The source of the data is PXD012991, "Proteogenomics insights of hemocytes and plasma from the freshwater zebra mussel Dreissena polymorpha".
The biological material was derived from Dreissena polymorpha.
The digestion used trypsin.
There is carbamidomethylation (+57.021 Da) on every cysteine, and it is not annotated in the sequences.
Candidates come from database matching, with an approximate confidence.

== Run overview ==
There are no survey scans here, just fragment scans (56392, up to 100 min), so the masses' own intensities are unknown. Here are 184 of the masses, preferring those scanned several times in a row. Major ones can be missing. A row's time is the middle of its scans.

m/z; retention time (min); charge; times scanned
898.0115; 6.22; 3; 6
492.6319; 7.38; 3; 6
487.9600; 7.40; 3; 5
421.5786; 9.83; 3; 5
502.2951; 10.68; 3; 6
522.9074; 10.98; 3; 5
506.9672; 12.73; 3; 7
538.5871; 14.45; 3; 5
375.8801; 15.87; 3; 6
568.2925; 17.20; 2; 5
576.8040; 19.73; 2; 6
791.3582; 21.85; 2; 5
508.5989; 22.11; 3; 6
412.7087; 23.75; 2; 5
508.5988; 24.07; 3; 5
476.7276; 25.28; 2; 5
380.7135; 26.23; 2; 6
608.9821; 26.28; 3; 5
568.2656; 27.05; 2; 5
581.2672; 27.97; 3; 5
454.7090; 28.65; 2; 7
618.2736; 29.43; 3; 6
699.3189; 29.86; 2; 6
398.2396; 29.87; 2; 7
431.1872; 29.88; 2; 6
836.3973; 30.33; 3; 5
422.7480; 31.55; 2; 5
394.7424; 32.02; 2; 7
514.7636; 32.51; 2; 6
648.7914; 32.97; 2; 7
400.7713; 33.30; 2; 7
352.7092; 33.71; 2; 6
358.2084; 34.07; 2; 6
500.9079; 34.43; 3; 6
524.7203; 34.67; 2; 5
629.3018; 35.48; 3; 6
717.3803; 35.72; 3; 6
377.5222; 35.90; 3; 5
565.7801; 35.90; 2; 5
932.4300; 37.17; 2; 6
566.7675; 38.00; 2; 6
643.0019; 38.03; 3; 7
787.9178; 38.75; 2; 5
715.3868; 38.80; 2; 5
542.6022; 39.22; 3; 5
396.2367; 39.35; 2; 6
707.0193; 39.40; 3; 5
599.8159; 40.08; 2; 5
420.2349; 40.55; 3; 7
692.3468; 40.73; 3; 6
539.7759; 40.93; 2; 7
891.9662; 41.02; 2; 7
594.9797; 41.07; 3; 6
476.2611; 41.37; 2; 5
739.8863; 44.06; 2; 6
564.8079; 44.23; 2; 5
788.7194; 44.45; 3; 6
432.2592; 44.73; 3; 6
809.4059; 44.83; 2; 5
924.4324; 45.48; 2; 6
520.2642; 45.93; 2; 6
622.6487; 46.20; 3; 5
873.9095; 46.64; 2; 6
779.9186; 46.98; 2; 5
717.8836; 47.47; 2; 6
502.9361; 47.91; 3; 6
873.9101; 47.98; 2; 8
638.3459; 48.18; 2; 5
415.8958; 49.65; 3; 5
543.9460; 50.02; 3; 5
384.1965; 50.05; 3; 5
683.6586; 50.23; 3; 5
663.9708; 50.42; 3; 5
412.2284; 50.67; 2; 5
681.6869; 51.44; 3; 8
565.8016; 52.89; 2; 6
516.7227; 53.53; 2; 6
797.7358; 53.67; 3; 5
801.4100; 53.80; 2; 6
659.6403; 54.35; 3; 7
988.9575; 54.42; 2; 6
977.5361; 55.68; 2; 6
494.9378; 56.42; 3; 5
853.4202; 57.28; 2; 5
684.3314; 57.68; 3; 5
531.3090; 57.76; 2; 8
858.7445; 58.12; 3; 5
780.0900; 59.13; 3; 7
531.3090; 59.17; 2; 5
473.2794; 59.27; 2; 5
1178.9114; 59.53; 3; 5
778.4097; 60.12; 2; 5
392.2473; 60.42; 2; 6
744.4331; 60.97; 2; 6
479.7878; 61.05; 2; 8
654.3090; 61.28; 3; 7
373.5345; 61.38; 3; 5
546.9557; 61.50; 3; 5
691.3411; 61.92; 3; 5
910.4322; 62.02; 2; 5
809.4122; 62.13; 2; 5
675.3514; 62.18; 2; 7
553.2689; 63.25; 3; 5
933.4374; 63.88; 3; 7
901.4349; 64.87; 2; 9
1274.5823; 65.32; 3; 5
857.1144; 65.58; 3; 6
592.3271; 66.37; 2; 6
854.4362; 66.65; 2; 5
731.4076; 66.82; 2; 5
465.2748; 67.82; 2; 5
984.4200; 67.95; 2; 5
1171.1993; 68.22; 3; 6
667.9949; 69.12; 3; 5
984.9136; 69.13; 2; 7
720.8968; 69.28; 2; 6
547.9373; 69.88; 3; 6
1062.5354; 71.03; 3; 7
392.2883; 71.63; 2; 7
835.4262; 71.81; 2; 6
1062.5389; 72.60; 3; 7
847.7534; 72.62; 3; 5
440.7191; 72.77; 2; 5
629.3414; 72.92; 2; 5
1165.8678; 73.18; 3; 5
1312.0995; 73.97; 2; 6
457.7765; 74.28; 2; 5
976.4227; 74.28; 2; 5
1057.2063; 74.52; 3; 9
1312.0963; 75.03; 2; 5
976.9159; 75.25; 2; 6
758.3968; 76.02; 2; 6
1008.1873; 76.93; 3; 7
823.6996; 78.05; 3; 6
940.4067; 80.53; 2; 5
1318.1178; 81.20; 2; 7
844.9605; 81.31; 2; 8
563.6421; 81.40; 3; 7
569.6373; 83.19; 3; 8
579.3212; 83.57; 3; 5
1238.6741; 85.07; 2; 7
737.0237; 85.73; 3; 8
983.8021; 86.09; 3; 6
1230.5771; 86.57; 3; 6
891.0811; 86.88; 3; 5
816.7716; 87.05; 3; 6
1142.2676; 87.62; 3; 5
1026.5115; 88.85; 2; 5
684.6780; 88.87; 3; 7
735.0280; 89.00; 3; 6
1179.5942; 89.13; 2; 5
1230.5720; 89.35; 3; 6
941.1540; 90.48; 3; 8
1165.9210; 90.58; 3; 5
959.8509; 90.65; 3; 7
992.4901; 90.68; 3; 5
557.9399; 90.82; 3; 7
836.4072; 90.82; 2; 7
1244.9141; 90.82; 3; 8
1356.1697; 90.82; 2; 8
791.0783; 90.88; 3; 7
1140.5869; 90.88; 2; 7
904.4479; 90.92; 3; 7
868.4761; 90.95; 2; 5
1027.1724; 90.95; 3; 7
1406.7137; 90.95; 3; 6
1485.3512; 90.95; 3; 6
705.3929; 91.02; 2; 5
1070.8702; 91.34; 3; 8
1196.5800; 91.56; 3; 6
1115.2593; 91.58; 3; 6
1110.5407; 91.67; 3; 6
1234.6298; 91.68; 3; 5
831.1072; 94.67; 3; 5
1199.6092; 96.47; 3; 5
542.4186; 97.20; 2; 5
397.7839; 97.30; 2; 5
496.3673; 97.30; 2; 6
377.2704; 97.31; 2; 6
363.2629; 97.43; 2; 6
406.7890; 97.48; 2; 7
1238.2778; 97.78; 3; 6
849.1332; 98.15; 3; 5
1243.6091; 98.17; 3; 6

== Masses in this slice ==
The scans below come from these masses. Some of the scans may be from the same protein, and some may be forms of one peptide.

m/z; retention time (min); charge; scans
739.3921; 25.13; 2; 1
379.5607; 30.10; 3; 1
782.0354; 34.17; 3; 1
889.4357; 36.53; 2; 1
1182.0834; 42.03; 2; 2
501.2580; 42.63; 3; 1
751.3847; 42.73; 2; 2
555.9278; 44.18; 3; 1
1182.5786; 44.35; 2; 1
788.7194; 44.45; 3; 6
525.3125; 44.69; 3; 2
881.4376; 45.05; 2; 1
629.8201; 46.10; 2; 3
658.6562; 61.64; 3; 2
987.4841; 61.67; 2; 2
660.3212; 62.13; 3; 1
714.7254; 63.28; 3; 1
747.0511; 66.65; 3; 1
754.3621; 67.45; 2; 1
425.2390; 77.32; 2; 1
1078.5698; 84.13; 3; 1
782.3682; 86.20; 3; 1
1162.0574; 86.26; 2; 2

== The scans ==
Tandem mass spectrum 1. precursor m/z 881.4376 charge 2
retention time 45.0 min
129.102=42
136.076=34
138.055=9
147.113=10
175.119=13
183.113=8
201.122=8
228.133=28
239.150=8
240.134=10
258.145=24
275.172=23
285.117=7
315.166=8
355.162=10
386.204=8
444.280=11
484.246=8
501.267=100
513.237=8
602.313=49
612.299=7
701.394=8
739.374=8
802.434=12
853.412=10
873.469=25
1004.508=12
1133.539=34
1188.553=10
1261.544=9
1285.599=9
Rank 1: LNSTNVEMATVTPEQK (99%)
Source protein: Proteasome subunit alpha type (DPMN_004024, A0A9D4RSL6)
Fragment matches: 129.10 is y1-H2O; 147.11 is y1; 183.11 is TV-H2O internal; 201.12 is TV internal; 228.13 is b2; 258.15 is y2-NH3; 275.17 is y2; 315.17 is b3; 355.16 is PEQ internal; 386.20 is y3-H2O; 484.25 is y4-NH3; 501.27 is y4; 513.24 is b5-NH3; 602.31 is y5; 612.30 is b6-NH3; 701.39 is y6; 802.43 is y7; 873.47 is y8; 1004.51 is y9; 1133.54 is y10

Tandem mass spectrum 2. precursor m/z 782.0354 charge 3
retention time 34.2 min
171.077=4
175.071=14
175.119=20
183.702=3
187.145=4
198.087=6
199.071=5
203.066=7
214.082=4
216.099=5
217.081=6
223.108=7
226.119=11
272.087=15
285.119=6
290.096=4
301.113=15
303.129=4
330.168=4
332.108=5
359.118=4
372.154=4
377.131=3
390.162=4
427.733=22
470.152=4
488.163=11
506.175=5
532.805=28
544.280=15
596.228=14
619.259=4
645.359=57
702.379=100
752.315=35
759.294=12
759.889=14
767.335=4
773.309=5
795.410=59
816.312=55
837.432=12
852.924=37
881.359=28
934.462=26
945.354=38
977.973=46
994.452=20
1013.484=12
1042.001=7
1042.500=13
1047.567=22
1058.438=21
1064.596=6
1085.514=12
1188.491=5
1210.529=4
Rank 1: SSSGASYDADNPQPLPGRPGSAGR (99%)
Source protein: Uncharacterized protein (DPMN_164089, A0A9D4IS11)
Fragment matches: 175.07 is b2; 175.12 is y1; 198.09 is SGA-H2O internal; 216.10 is SGA internal; 226.12 is PQ internal; 301.11 is b4-H2O; 303.13 is SSGA internal; 372.15 is b5-H2O; 390.16 is b5; 427.73 is y9²⁺; 532.81 is y11²⁺; 544.28 is y6; 645.36 is y13²⁺; 702.38 is y14²⁺; 759.89 is y15²⁺; 795.41 is y16²⁺; 837.43 is y9-NH3; 852.92 is y17²⁺; 934.46 is y18²⁺; 977.97 is y19²⁺; 1013.48 is y20²⁺; 1042.00 is y21²⁺; 1042.50 is y21²⁺ isotope; 1047.57 is y11-NH3; 1064.60 is y11
Further peaks fit a co-eluting peptide: SSDSELEGYCM(ox)NR (2+, m/z 782.31): 290.10 is b3; 377.13 is b4; 506.18 is b5; 596.23 is y4; 619.26 is b6; 759.29 is y5; 816.31 is y6; 945.35 is y7; 1058.44 is y8

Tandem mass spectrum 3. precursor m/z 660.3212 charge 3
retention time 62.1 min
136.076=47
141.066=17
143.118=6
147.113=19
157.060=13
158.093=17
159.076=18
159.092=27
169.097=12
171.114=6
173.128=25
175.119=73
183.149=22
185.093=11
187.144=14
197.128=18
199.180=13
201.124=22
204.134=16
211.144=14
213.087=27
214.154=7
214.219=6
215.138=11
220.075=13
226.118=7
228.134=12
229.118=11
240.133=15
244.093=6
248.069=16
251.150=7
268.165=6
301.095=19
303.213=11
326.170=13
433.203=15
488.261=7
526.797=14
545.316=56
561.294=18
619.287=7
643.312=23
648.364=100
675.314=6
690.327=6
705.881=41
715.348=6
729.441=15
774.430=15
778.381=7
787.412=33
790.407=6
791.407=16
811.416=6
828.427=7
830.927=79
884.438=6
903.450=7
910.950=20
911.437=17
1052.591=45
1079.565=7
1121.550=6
Rank 1: ASCSYDSRPPEWALALR (99%)
Source protein: Selenoprotein O (DPMN_127865, A0A9D4GYD4)
Fragment matches: 136.08 is Y immonium; 141.07 is b2-H2O; 158.09 is y1-NH3; 159.08 is b2; 159.09 is W immonium; 175.12 is y1; 220.08 is SC-CO internal; 248.07 is SC internal; 301.10 is b3-H2O; 526.80 is y9²⁺; 648.36 is y11²⁺; 705.88 is y12²⁺; 729.44 is y6; 787.41 is y13²⁺; 830.93 is y14²⁺; 910.95 is y15²⁺; 1052.59 is y9

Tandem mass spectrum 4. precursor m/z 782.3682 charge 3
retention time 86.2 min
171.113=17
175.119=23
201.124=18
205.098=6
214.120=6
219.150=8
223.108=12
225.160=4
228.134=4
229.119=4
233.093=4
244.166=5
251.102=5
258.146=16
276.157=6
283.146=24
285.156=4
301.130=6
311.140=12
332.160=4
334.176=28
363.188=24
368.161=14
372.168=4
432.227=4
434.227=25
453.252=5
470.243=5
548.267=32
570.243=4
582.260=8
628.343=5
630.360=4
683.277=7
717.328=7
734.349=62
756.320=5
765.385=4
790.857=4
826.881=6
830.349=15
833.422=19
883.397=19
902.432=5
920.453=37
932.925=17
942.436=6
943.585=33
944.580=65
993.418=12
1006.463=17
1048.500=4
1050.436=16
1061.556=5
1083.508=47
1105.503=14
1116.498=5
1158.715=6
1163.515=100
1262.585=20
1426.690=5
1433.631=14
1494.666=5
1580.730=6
Rank 1: LGYFVNAFNDVYSVWNASEK plus a sodium ion in place of a proton (+21.982 Da), site not determined (90%)
Source protein: Transcobalamin-like C-terminal domain-containing protein (DPMN_089122, A0A9D4KVD0)
Fragment matches: 171.11 is b2; 214.12 is VN internal; 223.11 is YS-CO internal; 233.09 is YS-H2O internal; 251.10 is YS internal; 258.15 is y2-H2O; 276.16 is y2; 283.15 is YF-CO internal; 285.16 is VNA internal; 301.13 is WN internal; 311.14 is YF internal; 334.18 is b3; 363.19 is y3; 368.16 is GYF internal; 372.17 is WNA internal; 432.23 is FVNA internal; 434.23 is y4; 548.27 is y5; 717.33 is y12²⁺; 734.35 is y6; 765.39 is b7; 790.86 is y13²⁺; 833.42 is y7; 883.40 is y15²⁺; 902.43 is y8-H2O; 920.45 is y8; 932.93 is y16²⁺; 1006.46 is y17²⁺; 1083.51 is y9; 1116.50 is y19²⁺; 1163.52 is b10; 1262.59 is b11; 1433.63 is y12; 1494.67 is b13-H2O; 1580.73 is y13

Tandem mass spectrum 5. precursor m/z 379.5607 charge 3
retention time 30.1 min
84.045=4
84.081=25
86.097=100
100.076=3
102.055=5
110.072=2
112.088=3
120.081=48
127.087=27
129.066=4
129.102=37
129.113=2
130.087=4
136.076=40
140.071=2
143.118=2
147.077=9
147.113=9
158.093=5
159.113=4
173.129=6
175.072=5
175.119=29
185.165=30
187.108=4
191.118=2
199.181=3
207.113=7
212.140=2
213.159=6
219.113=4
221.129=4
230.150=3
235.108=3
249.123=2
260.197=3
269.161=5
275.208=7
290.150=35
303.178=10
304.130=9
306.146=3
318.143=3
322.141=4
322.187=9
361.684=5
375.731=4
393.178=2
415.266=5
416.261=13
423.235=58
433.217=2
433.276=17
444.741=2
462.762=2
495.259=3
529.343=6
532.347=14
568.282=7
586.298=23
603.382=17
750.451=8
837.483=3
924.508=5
Rank 1: IVSSFAVGTKK (99%)
Source protein: Acetyl-CoA hydrolase (DPMN_118907, A0A9D4GI90)
Fragment matches: 84.08 is K-NH3 immonium; 86.10 is L/I immonium; 120.08 is F immonium; 129.10 is y1-H2O; 130.09 is y1-NH3; 147.11 is y1; 185.17 is a2; 213.16 is b2; 275.21 is y2; 304.13 is SSF-H2O internal; 306.15 is SFA internal; 322.14 is SSF internal; 375.73 is y7²⁺; 393.18 is SSFA internal; 415.27 is y4-H2O; 433.28 is y4; 462.76 is y9²⁺; 532.35 is y5; 603.38 is y6; 750.45 is y7; 837.48 is y8; 924.51 is y9

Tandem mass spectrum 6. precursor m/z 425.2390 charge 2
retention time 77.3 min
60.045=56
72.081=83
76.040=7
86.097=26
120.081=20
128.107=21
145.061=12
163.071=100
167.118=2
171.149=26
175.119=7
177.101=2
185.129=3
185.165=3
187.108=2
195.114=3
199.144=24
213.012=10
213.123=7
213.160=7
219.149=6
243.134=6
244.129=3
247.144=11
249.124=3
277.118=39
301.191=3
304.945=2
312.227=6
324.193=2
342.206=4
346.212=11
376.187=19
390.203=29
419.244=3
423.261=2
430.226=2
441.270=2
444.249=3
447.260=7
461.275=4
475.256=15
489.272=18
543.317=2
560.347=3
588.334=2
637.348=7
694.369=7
Rank 1: VVFELVSG (99%)
Source protein: Transcobalamin-like C-terminal domain-containing protein (DPMN_089122, A0A9D4KVD0)
Fragment matches: 60.05 is S immonium; 72.08 is V immonium; 76.04 is y1; 86.10 is L/I immonium; 120.08 is F immonium; 145.06 is y2-H2O; 163.07 is y2; 171.15 is a2; 185.17 is LV-CO internal; 187.11 is VS internal; 199.14 is b2; 213.16 is LV internal; 219.15 is VF-CO internal; 243.13 is EL internal; 244.13 is y3-H2O; 247.14 is VF internal; 249.12 is FE-CO internal; 277.12 is FE internal; 346.21 is b3; 376.19 is VFE internal; 390.20 is FEL internal; 447.26 is a4; 475.26 is b4; 489.27 is VFEL internal; 560.35 is a5; 588.33 is b5

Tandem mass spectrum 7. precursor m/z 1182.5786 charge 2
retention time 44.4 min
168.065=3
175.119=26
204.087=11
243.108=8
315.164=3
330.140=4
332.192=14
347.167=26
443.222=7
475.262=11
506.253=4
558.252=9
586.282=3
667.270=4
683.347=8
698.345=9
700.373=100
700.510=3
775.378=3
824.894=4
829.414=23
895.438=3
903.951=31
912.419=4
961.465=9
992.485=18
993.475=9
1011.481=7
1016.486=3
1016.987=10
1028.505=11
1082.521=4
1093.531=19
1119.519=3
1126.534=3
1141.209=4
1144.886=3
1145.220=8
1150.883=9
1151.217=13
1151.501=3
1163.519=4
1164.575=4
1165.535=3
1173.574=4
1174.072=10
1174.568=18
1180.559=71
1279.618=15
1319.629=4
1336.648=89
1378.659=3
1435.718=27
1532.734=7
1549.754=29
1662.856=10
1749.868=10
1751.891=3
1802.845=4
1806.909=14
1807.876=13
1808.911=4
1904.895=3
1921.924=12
Rank 1: ISNQN(deam)GSLNVGVSTYEPQKGDR (99%)
Source protein: Transcobalamin-like C-terminal domain-containing protein (DPMN_089122, A0A9D4KVD0)
Fragment matches: 175.12 is y1; 243.11 is NQ internal; 315.16 is b3; 330.14 is y3-NH3; 347.17 is y3; 443.22 is b4; 475.26 is y4; 558.25 is b5; 683.35 is y6-NH3; 700.37 is y6; 775.38 is y14²⁺; 829.41 is y7; 895.44 is y17-NH3²⁺; 903.95 is y17²⁺; 912.42 is b9-NH3; 961.47 is y18²⁺; 992.49 is y8; 1011.48 is b10-NH3; 1016.49 is y19-H2O²⁺; 1016.99 is y19-NH3²⁺; 1028.51 is b10; 1082.52 is y20²⁺; 1093.53 is y9; 1163.52 is y10-NH3; 1173.57 is precursor-H2O²⁺; 1174.07 is precursor-NH3²⁺; 1174.57 is precursor-NH3²⁺ isotope; 1180.56 is y10; 1279.62 is y11; 1319.63 is y12-NH3; 1336.65 is y12; 1435.72 is y13; 1532.73 is y14-NH3; 1549.75 is y14; 1662.86 is y15; 1749.87 is y16; 1806.91 is y17; 1904.90 is y18-NH3; 1921.92 is y18

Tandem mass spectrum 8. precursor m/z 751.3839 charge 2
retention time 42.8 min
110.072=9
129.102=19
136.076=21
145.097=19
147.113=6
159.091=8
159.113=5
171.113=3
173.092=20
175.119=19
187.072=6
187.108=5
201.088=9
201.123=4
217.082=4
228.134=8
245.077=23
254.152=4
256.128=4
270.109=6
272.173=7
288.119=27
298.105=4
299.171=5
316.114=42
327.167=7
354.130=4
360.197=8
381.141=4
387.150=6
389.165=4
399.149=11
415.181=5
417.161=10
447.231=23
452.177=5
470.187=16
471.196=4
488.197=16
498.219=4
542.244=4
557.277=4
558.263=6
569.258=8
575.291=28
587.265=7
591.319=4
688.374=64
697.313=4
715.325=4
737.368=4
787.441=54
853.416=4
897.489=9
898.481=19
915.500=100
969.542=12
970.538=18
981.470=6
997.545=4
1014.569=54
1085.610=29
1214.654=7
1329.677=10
Rank 1: TADEAVQVIQSGQR (99%)
Source protein: Acetyl-CoA hydrolase (DPMN_118907, A0A9D4GI90)
Fragment matches: 145.10 is a2; 171.11 is AV internal; 173.09 is b2; 175.12 is y1; 187.07 is AD internal; 201.09 is EA internal; 217.08 is DE-CO internal; 228.13 is VQ internal; 245.08 is DE internal; 270.11 is b3-H2O; 288.12 is b3; 298.11 is ADE-H2O internal; 299.17 is AVQ internal; 316.11 is ADE internal; 360.20 is y3; 387.15 is ADEA internal; 389.17 is a4; 399.15 is b4-H2O; 415.18 is DEAV internal; 417.16 is b4; 447.23 is y4; 470.19 is b5-H2O; 488.20 is b5; 557.28 is y5-H2O; 558.26 is y5-NH3; 569.26 is b6-H2O; 575.29 is y5; 587.27 is b6; 688.37 is y6; 697.31 is b7-H2O; 715.33 is b7; 787.44 is y7; 897.49 is y8-H2O; 898.48 is y8-NH3; 915.50 is y8; 997.55 is y9-NH3; 1014.57 is y9; 1085.61 is y10; 1214.65 is y11; 1329.68 is y12

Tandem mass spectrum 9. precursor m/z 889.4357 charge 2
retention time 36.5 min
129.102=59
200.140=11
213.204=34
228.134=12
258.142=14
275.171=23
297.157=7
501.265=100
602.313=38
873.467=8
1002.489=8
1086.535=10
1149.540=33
Against scan 1, the neutral mass is about 16.00 Da heavier. Shared peaks include scan 1's b2, y2, y4, y5 and y8. Shifted by that mass: that scan's y10 to 1149.54.
Rank 1: LNSTNVEM(ox)ATVTPEQK (90%)
Source protein: Proteasome subunit alpha type (DPMN_004024, A0A9D4RSL6)
Fragment matches: 129.10 is y1-H2O; 200.14 is a2; 228.13 is b2; 258.14 is y2-NH3; 275.17 is y2; 297.16 is b3-H2O; 501.27 is y4; 602.31 is y5; 873.47 is y8; 1002.49 is y9-H2O; 1149.54 is y10

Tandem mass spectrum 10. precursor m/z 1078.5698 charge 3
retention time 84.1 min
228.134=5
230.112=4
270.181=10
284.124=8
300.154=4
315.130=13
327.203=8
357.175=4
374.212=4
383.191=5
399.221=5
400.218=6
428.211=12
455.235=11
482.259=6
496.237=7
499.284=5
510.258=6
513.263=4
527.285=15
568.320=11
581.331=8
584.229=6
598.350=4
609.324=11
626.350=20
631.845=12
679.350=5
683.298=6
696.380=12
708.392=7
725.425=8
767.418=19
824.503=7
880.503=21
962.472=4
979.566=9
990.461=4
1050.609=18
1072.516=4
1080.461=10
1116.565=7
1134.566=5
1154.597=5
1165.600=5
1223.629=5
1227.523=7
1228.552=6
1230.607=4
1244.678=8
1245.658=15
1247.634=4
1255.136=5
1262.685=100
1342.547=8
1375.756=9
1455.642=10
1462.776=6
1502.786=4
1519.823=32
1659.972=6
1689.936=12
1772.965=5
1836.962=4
Rank 1: VVAENLVSDGATLQM(ox)GIGSIPDAVLAQLGNHK (99%)
Source protein: Acetyl-CoA hydrolase (DPMN_118907, A0A9D4GI90)
Fragment matches: 228.13 is NL internal; 230.11 is GAT internal; 270.18 is b3; 284.12 is PDA internal; 300.15 is VAE internal; 315.13 is AEN internal; 327.20 is NLV internal; 357.18 is ENL internal; 383.19 is PDAV internal; 399.22 is b4; 428.21 is AENL internal; 455.24 is y4; 496.24 is b5-NH3; 513.26 is b5; 568.32 is y5; 609.32 is b6-NH3; 626.35 is b6; 631.85 is y12²⁺; 679.35 is y6-NH3; 696.38 is y6; 708.39 is b7-NH3; 725.43 is b7; 767.42 is y7; 880.50 is y8; 979.57 is y9; 1050.61 is y10; 1244.68 is y12-H2O; 1245.66 is y12-NH3; 1255.14 is y25²⁺; 1262.69 is y12; 1375.76 is y13; 1502.79 is y15-NH3; 1519.82 is y15; 1689.94 is y17; 1772.97 is y18-CH4SO; 1836.96 is y18

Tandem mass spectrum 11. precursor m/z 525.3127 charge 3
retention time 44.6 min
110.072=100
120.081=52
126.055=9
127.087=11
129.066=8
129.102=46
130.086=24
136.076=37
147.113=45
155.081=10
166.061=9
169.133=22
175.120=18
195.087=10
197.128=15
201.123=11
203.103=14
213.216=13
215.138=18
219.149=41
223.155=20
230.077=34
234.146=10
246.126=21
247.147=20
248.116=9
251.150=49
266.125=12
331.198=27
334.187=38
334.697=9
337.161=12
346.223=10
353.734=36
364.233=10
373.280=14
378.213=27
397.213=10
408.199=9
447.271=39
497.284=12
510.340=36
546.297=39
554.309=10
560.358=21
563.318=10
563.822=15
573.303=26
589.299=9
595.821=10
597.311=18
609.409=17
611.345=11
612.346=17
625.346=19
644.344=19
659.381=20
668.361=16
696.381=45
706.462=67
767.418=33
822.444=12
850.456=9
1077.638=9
Rank 1: VFIHGAAATPVHLIK (99%)
Source protein: Acetyl-CoA hydrolase (DPMN_118907, A0A9D4GI90)
Fragment matches: 110.07 is H immonium; 120.08 is F immonium; 129.07 is GA internal; 129.10 is y1-H2O; 130.09 is y1-NH3; 147.11 is y1; 169.13 is PV-CO internal; 195.09 is HG internal; 197.13 is PV internal; 219.15 is a2; 223.16 is IH-CO internal; 247.15 is b2; 251.15 is IH internal; 266.13 is HGA internal; 334.19 is PVH internal; 337.16 is HGAA internal; 353.73 is y6²⁺; 364.23 is HLI internal; 373.28 is y3; 447.27 is PVHL internal; 497.28 is b4; 510.34 is y4; 554.31 is b5; 560.36 is PVHLI internal; 609.41 is y5; 625.35 is b6; 696.38 is b7; 706.46 is y6; 767.42 is b8; 850.46 is b9-H2O; 1077.64 is y11

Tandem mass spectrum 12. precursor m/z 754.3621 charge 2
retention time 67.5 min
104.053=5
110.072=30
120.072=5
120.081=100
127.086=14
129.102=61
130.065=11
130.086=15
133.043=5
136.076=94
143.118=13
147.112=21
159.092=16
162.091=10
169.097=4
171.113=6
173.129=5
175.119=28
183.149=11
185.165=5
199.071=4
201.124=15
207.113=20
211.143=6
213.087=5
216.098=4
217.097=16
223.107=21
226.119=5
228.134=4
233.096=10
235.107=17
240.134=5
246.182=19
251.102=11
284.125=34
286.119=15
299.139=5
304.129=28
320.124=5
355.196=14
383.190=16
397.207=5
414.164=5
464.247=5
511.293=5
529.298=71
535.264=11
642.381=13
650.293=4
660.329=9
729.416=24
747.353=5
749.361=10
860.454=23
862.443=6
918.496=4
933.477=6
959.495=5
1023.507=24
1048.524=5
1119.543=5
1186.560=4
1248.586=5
Rank 1: FSSYYMSLPADVK (99%)
Source protein: Asparagine synthetase [glutamine-hydrolyzing] (DPMN_014774, A0A9D4NBL2)
Fragment matches: 104.05 is M immonium; 120.08 is F immonium; 129.10 is y1-H2O; 130.09 is y1-NH3; 136.08 is Y immonium; 147.11 is y1; 169.10 is PA internal; 173.13 is SL-CO internal; 183.15 is LP-CO internal; 201.12 is SL internal; 207.11 is a2; 211.14 is LP internal; 217.10 is b2-H2O; 223.11 is SY-CO internal; 235.11 is b2; 246.18 is y2; 251.10 is SY internal; 284.13 is PAD internal; 304.13 is b3-H2O; 383.19 is PADV internal; 397.21 is LPAD internal; 414.16 is SYY internal; 511.29 is y5-H2O; 529.30 is y5; 642.38 is y6; 729.42 is y7; 860.45 is y8; 1023.51 is y9

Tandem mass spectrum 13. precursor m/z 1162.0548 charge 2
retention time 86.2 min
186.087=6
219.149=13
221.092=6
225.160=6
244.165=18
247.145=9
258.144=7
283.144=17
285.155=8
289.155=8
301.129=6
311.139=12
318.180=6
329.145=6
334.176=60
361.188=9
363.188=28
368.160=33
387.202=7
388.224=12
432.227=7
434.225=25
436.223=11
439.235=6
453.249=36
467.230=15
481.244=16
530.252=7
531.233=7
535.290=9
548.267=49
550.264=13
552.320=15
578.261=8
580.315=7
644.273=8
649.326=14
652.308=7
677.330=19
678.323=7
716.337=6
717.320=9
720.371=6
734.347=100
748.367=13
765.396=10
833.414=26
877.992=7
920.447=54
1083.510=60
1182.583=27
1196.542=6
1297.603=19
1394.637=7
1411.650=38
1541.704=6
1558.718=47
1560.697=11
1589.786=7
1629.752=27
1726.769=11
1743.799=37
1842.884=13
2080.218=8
Relative to scan 4, this peptide measures about 21.99 Da lighter. Recurring here: that scan's b7, y3, y4, y5, y6, y7, y8 and y9. Shifted by that mass: that scan's y12 to 1411.65, y13 to 1558.72.
Rank 1: LGYFVNAFNDVYSVWNASEK (99%)
Source protein: Transcobalamin-like C-terminal domain-containing protein (DPMN_089122, A0A9D4KVD0)
Fragment matches: 186.09 is NA internal; 219.15 is FV-CO internal; 221.09 is GY internal; 247.15 is FV internal; 258.14 is y2-H2O; 283.14 is YF-CO internal; 285.16 is VNA internal; 301.13 is WN internal; 311.14 is YF internal; 329.15 is NDV internal; 334.18 is b3; 361.19 is FVN internal; 363.19 is y3; 368.16 is GYF internal; 432.23 is FVNA internal; 434.23 is y4; 453.25 is a4; 467.23 is GYFV internal; 481.24 is b4; 530.25 is y5-H2O; 548.27 is y5; 552.32 is a5; 580.32 is b5; 677.33 is b6-NH3; 716.34 is y6-H2O; 717.32 is y6-NH3; 734.35 is y6; 748.37 is b7-NH3; 765.40 is b7; 833.41 is y7; 920.45 is y8; 1083.51 is y9; 1182.58 is y10; 1297.60 is y11; 1411.65 is y12; 1541.70 is y13-NH3; 1558.72 is y13; 1629.75 is y14; 1726.77 is y15-NH3; 1743.80 is y15

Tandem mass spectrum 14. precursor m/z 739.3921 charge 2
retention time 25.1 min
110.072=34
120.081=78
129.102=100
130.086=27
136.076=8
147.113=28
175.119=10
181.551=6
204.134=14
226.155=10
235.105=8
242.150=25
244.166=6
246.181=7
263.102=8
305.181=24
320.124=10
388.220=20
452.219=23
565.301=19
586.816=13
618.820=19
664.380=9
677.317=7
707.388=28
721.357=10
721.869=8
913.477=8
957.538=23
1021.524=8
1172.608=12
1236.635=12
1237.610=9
Rank 1: GAITNNDKVIM(ox)TGK (90%)
Source protein: Acetyl-CoA hydrolase (DPMN_118907, A0A9D4GI90)
Fragment matches: 129.10 is y1-H2O; 130.09 is y1-NH3; 147.11 is y1; 204.13 is y2; 242.15 is b3; 305.18 is y3; 388.22 is y7-NH3²⁺; 452.22 is y4; 565.30 is y5; 586.82 is y11-CH4SO²⁺; 618.82 is y11²⁺; 664.38 is y6; 707.39 is precursor-CH4SO²⁺; 913.48 is b9; 957.54 is y9-CH4SO; 1021.52 is y9; 1236.64 is y11

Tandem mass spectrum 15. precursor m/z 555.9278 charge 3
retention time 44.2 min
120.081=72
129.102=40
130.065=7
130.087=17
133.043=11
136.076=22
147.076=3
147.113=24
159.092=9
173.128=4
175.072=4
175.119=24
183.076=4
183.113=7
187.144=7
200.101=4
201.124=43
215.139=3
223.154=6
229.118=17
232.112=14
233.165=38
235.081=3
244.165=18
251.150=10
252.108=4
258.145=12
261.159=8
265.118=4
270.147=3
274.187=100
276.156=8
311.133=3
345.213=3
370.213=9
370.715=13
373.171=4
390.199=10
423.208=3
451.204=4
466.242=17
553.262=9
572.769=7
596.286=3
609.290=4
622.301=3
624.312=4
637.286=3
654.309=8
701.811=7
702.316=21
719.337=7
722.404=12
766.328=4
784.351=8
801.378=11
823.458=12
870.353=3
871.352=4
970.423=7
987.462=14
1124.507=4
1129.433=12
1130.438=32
Rank 1: VEAQNHWFTYNEK (99%)
Source protein: Proteasome subunit alpha type (DPMN_004024, A0A9D4RSL6)
Fragment matches: 120.08 is F immonium; 129.10 is y1-H2O; 130.09 is y1-NH3; 136.08 is Y immonium; 147.11 is y1; 159.09 is W immonium; 201.12 is a2; 229.12 is b2; 258.15 is y2-H2O; 276.16 is y2; 373.17 is y3-NH3; 390.20 is y3; 451.20 is AQNH internal; 553.26 is y4; 637.29 is y5-NH3; 654.31 is y5; 719.34 is y11²⁺; 784.35 is y6-NH3; 801.38 is y6; 970.42 is y7-NH3; 987.46 is y7; 1124.51 is y8

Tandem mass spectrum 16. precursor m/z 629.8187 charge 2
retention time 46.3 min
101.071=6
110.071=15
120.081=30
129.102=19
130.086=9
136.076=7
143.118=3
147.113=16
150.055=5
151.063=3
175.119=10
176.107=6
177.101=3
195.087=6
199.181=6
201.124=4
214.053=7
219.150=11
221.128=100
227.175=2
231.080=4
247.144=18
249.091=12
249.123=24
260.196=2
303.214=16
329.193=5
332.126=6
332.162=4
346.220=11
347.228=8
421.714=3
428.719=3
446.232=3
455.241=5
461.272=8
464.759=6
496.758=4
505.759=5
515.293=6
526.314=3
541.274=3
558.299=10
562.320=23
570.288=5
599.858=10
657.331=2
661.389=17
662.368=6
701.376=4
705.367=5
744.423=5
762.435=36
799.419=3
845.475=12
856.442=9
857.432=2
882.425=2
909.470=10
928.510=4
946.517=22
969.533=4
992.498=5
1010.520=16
Rank 1: TFTM(ox)TVTNSLK (99%)
Source protein: Transcobalamin-like C-terminal domain-containing protein (DPMN_089122, A0A9D4KVD0)
Fragment matches: 120.08 is F immonium; 129.10 is y1-H2O; 130.09 is y1-NH3; 147.11 is y1; 201.12 is TV internal; 221.13 is a2; 231.08 is TM(ox)-H2O internal; 249.09 is TM(ox) internal; 249.12 is b2; 260.20 is y2; 332.16 is b3-H2O; 347.23 is y3; 446.23 is y8-H2O²⁺; 455.24 is y8²⁺; 461.27 is y4; 496.76 is y9-H2O²⁺; 505.76 is y9²⁺; 562.32 is y5; 570.29 is y10-H2O²⁺; 661.39 is y6; 744.42 is y7-H2O; 762.44 is y7; 845.48 is y8-CH4SO; 909.47 is y8; 946.52 is y9-CH4SO; 992.50 is y9-H2O; 1010.52 is y9

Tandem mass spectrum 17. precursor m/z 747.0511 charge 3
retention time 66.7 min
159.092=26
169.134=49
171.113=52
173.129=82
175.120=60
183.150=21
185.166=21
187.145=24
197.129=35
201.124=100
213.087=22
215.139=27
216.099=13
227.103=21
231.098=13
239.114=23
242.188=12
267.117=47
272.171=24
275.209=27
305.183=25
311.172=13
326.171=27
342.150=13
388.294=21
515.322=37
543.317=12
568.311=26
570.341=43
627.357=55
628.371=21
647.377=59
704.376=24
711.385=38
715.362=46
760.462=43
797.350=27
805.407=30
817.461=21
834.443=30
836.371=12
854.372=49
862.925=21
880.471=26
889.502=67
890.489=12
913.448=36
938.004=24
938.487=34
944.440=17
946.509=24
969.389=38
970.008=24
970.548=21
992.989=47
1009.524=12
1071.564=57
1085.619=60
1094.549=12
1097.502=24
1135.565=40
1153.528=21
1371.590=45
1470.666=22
Rank 1: IGEPPM(ox)YTTFPVEIGSDIKK via the M+1 peak (90%)
Source protein: Asparagine synthetase [glutamine-hydrolyzing] (DPMN_014774, A0A9D4NBL2)
Fragment matches: 171.11 is b2; 275.21 is y2; 388.29 is y3; 543.32 is y10²⁺; 647.38 is y6; 760.46 is y7; 889.50 is y8; 938.00 is y17-CH4SO²⁺; 970.01 is y17²⁺; 1085.62 is y10; 1153.53 is b10

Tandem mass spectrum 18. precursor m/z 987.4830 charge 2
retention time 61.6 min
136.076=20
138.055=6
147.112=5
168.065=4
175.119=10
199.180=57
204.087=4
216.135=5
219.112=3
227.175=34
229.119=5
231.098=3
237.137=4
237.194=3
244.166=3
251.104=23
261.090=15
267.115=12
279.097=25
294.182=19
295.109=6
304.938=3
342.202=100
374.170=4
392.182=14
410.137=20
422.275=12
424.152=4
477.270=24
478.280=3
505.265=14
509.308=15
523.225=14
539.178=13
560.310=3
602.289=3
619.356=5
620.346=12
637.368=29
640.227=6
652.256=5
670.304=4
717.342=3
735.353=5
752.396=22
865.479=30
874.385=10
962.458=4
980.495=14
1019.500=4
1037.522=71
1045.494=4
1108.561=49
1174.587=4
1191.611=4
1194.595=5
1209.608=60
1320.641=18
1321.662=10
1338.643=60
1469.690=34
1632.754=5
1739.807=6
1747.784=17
Rank 1: LIDYMETAGDIDQSKFK (99%)
Source protein: Transcobalamin-like C-terminal domain-containing protein (DPMN_089122, A0A9D4KVD0)
Fragment matches: 136.08 is Y immonium; 147.11 is y1; 199.18 is a2; 216.14 is SK internal; 227.18 is b2; 229.12 is ID internal; 231.10 is ET internal; 251.10 is DY-CO internal; 261.09 is ME internal; 267.12 is YM-CO internal; 279.10 is DY internal; 294.18 is y2; 295.11 is YM internal; 342.20 is b3; 392.18 is IDY internal; 410.14 is DYM internal; 422.28 is y3; 424.15 is YME internal; 477.27 is a4; 505.27 is b4; 509.31 is y4; 523.23 is IDYM internal; 539.18 is DYME internal; 619.36 is y5-H2O; 620.35 is y5-NH3; 637.37 is y5; 735.35 is y13²⁺; 752.40 is y6; 865.48 is y7; 874.39 is y15²⁺; 980.50 is y8; 1037.52 is y9; 1108.56 is y10; 1209.61 is y11; 1320.64 is y12-H2O; 1338.64 is y12; 1469.69 is y13; 1632.75 is y14; 1747.78 is y15

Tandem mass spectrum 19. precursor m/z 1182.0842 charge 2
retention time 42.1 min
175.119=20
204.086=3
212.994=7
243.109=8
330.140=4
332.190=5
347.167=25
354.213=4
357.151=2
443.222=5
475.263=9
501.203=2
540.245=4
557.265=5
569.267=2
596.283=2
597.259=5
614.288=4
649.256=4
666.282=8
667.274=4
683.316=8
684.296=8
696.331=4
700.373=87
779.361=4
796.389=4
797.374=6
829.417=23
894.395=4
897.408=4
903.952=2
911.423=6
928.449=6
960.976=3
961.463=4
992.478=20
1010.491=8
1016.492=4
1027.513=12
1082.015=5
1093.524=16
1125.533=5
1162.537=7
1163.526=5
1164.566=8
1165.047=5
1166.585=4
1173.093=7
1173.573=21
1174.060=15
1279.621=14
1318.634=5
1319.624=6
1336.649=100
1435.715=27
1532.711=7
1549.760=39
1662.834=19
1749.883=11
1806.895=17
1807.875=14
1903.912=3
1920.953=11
Relative to scan 7, this peptide measures about 0.99 Da lighter. The peaks in common include that scan's y11, y12, y13, y14, y15, y16, y17 and y17²⁺. Shifted by that mass, divided by the ion's charge: scan 7's b5 to 557.27, b10 to 1027.51, y18 to 1920.95, y18²⁺ to 960.98, y20²⁺ to 1082.02.
Rank 1: ISNQNGSLNVGVSTYEPQKGDR (99%)
Source protein: Transcobalamin-like C-terminal domain-containing protein (DPMN_089122, A0A9D4KVD0)
Fragment matches: 175.12 is y1; 243.11 is NQ internal; 330.14 is y3-NH3; 347.17 is y3; 354.21 is PQK internal; 357.15 is NQN internal; 443.22 is b4; 475.26 is y4; 540.25 is b5-NH3; 557.27 is b5; 596.28 is b6-H2O; 597.26 is b6-NH3; 614.29 is b6; 683.32 is b7-H2O; 684.30 is b7-NH3; 700.37 is y6; 796.39 is b8-H2O; 797.37 is b8-NH3; 829.42 is y7; 903.95 is y17²⁺; 911.42 is b9-NH3; 928.45 is b9; 960.98 is y18²⁺; 992.48 is y8; 1010.49 is b10-NH3; 1016.49 is y19-NH3²⁺; 1027.51 is b10; 1082.02 is y20²⁺; 1093.52 is y9; 1125.53 is y21²⁺; 1162.54 is y10-H2O; 1163.53 is y10-NH3; 1166.59 is b12-NH3; 1173.57 is precursor-NH3²⁺; 1279.62 is y11; 1318.63 is y12-H2O; 1319.62 is y12-NH3; 1336.65 is y12; 1435.72 is y13; 1549.76 is y14; 1662.83 is y15; 1749.88 is y16; 1806.90 is y17; 1903.91 is y18-NH3; 1920.95 is y18

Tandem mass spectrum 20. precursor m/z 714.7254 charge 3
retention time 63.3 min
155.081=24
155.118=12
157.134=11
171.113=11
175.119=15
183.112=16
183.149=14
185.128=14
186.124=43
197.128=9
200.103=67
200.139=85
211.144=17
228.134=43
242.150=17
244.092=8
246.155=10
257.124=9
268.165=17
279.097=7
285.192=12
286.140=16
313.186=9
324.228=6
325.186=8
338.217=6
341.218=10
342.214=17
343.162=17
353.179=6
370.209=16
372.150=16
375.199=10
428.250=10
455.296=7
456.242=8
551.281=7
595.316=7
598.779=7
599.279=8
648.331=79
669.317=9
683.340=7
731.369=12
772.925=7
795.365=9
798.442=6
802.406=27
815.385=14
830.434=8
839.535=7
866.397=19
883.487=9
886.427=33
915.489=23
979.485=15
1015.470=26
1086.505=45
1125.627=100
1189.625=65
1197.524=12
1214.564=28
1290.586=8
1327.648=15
Rank 1: GAALGLDGLGKPIIAM(ox)PSTTSR (99%)
Source protein: Acetyl-CoA hydrolase (DPMN_118907, A0A9D4GI90)
Fragment matches: 175.12 is y1; 200.10 is b3; 228.13 is GLG internal; 242.15 is ALG internal; 285.19 is a4; 286.14 is GLD internal; 313.19 is b4; 324.23 is PII internal; 342.21 is a5; 343.16 is GLDG internal; 370.21 is b5; 551.28 is y5; 595.32 is y11²⁺; 648.33 is y6; 731.37 is y7-CH4SO; 772.93 is y15²⁺; 795.37 is y7; 798.44 is y16-CH4SO²⁺; 802.41 is y8-CH4SO; 830.43 is y16²⁺; 866.40 is y8; 915.49 is y18²⁺; 979.49 is y9; 1125.63 is y11-CH4SO; 1189.63 is y11

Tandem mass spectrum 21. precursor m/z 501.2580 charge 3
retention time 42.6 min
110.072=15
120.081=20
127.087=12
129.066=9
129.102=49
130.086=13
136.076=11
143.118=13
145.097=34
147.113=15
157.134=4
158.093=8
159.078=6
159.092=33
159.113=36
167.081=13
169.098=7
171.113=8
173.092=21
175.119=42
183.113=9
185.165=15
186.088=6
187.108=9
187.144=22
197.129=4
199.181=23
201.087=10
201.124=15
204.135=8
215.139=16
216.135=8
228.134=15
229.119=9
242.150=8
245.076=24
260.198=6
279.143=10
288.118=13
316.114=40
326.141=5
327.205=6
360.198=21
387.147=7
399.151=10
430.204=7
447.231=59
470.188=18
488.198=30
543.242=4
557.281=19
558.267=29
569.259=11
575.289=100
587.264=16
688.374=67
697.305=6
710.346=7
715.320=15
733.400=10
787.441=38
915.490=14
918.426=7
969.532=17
Same neutral mass as scan 8, at another charge and at about the same time. The peaks in common include that scan's b7, y1, y3, y4, y5, y6, y7 and y8.
Rank 1: TADEAVQVIQSGQR (99%)
Source protein: Acetyl-CoA hydrolase (DPMN_118907, A0A9D4GI90)
Fragment matches: 143.12 is AV-CO internal; 145.10 is a2; 158.09 is y1-NH3; 171.11 is AV internal; 173.09 is b2; 175.12 is y1; 186.09 is GQ internal; 201.09 is EA internal; 228.13 is VQ internal; 242.15 is IQ internal; 245.08 is DE internal; 279.14 is y5-H2O²⁺; 288.12 is b3; 316.11 is ADE internal; 327.21 is VQV internal; 360.20 is y3; 399.15 is b4-H2O; 430.20 is y4-NH3; 447.23 is y4; 470.19 is b5-H2O; 488.20 is b5; 557.28 is y5-H2O; 558.27 is y5-NH3; 569.26 is b6-H2O; 575.29 is y5; 587.26 is b6; 688.37 is y6; 715.32 is b7; 787.44 is y7; 915.49 is y8

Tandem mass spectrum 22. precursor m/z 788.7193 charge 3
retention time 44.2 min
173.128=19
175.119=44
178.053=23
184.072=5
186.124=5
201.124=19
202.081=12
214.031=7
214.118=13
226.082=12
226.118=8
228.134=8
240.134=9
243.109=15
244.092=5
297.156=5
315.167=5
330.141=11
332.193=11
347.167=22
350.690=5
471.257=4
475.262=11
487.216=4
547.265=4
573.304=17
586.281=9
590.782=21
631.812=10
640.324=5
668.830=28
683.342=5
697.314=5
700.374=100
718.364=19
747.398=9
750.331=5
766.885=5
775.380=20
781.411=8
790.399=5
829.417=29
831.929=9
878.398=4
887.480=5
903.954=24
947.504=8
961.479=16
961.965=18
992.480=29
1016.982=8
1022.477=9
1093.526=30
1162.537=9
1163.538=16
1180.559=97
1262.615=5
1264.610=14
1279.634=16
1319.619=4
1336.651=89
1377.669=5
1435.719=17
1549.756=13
The same neutral mass as scan 7, in a different charge state and at about the same time. Shared peaks include scan 7's y9, y10, y11, y12, y13, y14, y14²⁺ and y17²⁺.
Rank 1: ISNQN(deam)GSLNVGVSTYEPQKGDR (98%)
Source protein: Transcobalamin-like C-terminal domain-containing protein (DPMN_089122, A0A9D4KVD0)
Fragment matches: 173.13 is a2; 175.12 is y1; 184.07 is SN-H2O internal; 186.12 is KG internal; 201.12 is b2; 202.08 is SN internal; 214.12 is NV internal; 226.12 is PQ internal; 228.13 is LN internal; 243.11 is NQ internal; 244.09 is QN(deam) internal; 297.16 is b3-H2O; 315.17 is b3; 330.14 is y3-NH3; 347.17 is y3; 350.69 is y6²⁺; 475.26 is y4; 547.27 is y9²⁺; 590.78 is y10²⁺; 631.81 is y11-NH3²⁺; 640.32 is y11²⁺; 668.83 is y12²⁺; 683.34 is y6-NH3; 700.37 is y6; 718.36 is y13²⁺; 775.38 is y14²⁺; 829.42 is y7; 831.93 is y15²⁺; 903.95 is y17²⁺; 992.48 is y8; 1016.98 is y19-NH3²⁺; 1093.53 is y9; 1162.54 is y10-H2O; 1163.54 is y10-NH3; 1180.56 is y10; 1262.62 is y11-NH3; 1279.63 is y11; 1319.62 is y12-NH3; 1336.65 is y12; 1435.72 is y13; 1549.76 is y14

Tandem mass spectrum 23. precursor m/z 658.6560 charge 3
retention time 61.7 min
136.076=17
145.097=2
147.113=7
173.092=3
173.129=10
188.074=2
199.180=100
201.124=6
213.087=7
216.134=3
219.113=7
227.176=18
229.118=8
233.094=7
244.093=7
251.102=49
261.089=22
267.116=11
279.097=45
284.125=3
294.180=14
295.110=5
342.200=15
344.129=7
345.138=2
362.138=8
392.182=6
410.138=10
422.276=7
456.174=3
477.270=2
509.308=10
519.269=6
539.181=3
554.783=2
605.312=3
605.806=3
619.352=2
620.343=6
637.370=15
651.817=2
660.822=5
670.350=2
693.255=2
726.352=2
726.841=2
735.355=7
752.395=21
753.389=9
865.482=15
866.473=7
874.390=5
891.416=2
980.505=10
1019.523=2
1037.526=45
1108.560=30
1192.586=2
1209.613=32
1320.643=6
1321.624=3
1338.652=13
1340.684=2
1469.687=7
The same neutral mass as scan 18, at another charge and at about the same time. The peaks in common include that scan's y8, y9, y10, y11, y12, y13, y13²⁺ and y15²⁺.
Rank 1: LIDYMETAGDIDQSKFK (99%)
Source protein: Transcobalamin-like C-terminal domain-containing protein (DPMN_089122, A0A9D4KVD0)
Fragment matches: 136.08 is Y immonium; 145.10 is TA-CO internal; 147.11 is y1; 173.09 is TA internal; 199.18 is a2; 201.12 is ID-CO internal; 216.13 is SK internal; 227.18 is b2; 229.12 is ID internal; 233.09 is ME-CO internal; 244.09 is DQ internal; 251.10 is DY-CO internal; 261.09 is ME internal; 267.12 is YM-CO internal; 279.10 is DY internal; 294.18 is y2; 295.11 is YM internal; 342.20 is b3; 344.13 is MET-H2O internal; 345.14 is TAGD internal; 362.14 is MET internal; 392.18 is IDY internal; 410.14 is DYM internal; 422.28 is y3; 509.31 is y4; 519.27 is y9²⁺; 539.18 is DYME internal; 554.78 is y10²⁺; 605.31 is y11²⁺; 619.35 is y5-H2O; 620.34 is y5-NH3; 637.37 is y5; 660.82 is y12-H2O²⁺; 726.35 is y13-H2O²⁺; 726.84 is y13-NH3²⁺; 735.36 is y13²⁺; 752.40 is y6; 865.48 is y7; 874.39 is y15²⁺; 980.51 is y8; 1019.52 is y9-H2O; 1037.53 is y9; 1108.56 is y10; 1192.59 is y11-NH3; 1209.61 is y11; 1320.64 is y12-H2O; 1321.62 is y12-NH3; 1338.65 is y12; 1469.69 is y13

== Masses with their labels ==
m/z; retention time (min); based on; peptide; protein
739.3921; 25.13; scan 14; GAITNNDKVIM(ox)TGK; Acetyl-CoA hydrolase (A0A9D4GI90)
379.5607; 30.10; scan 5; IVSSFAVGTKK; Acetyl-CoA hydrolase (A0A9D4GI90)
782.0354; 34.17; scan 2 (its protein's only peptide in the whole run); SSSGASYDADNPQPLPGRPGSAGR; Uncharacterized protein (A0A9D4IS11) (rests on one peptide)
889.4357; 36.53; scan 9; LNSTNVEM(ox)ATVTPEQK; Proteasome subunit alpha type (A0A9D4RSL6)
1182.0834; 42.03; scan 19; ISNQNGSLNVGVSTYEPQKGDR; Transcobalamin-like C-terminal domain-containing protein (A0A9D4KVD0)
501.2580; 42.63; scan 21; TADEAVQVIQSGQR; Acetyl-CoA hydrolase (A0A9D4GI90)
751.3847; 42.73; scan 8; TADEAVQVIQSGQR; Acetyl-CoA hydrolase (A0A9D4GI90)
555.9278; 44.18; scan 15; VEAQNHWFTYNEK; Proteasome subunit alpha type (A0A9D4RSL6)
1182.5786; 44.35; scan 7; ISNQN(deam)GSLNVGVSTYEPQKGDR; Transcobalamin-like C-terminal domain-containing protein (A0A9D4KVD0)
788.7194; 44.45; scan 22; ISNQN(deam)GSLNVGVSTYEPQKGDR; Transcobalamin-like C-terminal domain-containing protein (A0A9D4KVD0)
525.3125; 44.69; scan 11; VFIHGAAATPVHLIK; Acetyl-CoA hydrolase (A0A9D4GI90)
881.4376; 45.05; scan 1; LNSTNVEMATVTPEQK; Proteasome subunit alpha type (A0A9D4RSL6)
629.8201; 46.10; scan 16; TFTM(ox)TVTNSLK; Transcobalamin-like C-terminal domain-containing protein (A0A9D4KVD0)
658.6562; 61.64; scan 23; LIDYMETAGDIDQSKFK; Transcobalamin-like C-terminal domain-containing protein (A0A9D4KVD0)
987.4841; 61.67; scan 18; LIDYMETAGDIDQSKFK; Transcobalamin-like C-terminal domain-containing protein (A0A9D4KVD0)
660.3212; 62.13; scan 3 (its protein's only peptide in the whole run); ASCSYDSRPPEWALALR; Selenoprotein O (A0A9D4GYD4) (rests on one peptide)
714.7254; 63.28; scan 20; GAALGLDGLGKPIIAM(ox)PSTTSR; Acetyl-CoA hydrolase (A0A9D4GI90)
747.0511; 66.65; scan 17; IGEPPM(ox)YTTFPVEIGSDIKK via the M+1 peak; Asparagine synthetase [glutamine-hydrolyzing] (A0A9D4NBL2)
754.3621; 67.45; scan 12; FSSYYMSLPADVK; Asparagine synthetase [glutamine-hydrolyzing] (A0A9D4NBL2)
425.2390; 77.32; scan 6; VVFELVSG; Transcobalamin-like C-terminal domain-containing protein (A0A9D4KVD0)
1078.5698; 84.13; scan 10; VVAENLVSDGATLQM(ox)GIGSIPDAVLAQLGNHK; Acetyl-CoA hydrolase (A0A9D4GI90)
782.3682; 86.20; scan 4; LGYFVNAFNDVYSVWNASEK with a sodium ion in place of a proton (+21.982 Da); the site is not settled; Transcobalamin-like C-terminal domain-containing protein (A0A9D4KVD0)
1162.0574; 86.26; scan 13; LGYFVNAFNDVYSVWNASEK; Transcobalamin-like C-terminal domain-containing protein (A0A9D4KVD0)

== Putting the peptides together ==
- Scans 1, 9 and 15: 2 peptides of Proteasome subunit alpha type (DPMN_004024, A0A9D4RSL6). These scans cover residues 94-106 and 210-225 of its 241 residues.
- Scans 4, 6, 7, 13, 16, 18, 19, 22 and 23: 5 peptides of Transcobalamin-like C-terminal domain-containing protein (DPMN_089122, A0A9D4KVD0). These scans cover residues 32-42, 61-77, 86-105 and 110-139 of its 139 residues.
- Scans 5, 8, 10, 11, 14, 20 and 21: 6 peptides of Acetyl-CoA hydrolase (DPMN_118907, A0A9D4GI90). These scans cover residues 46-74, 236-267, 287-311 and 379-400 of its 411 residues.
- Scans 12 and 17: 2 peptides of Asparagine synthetase [glutamine-hydrolyzing] (DPMN_014774, A0A9D4NBL2). These scans cover residues 210-229 and 421-433 of its 553 residues.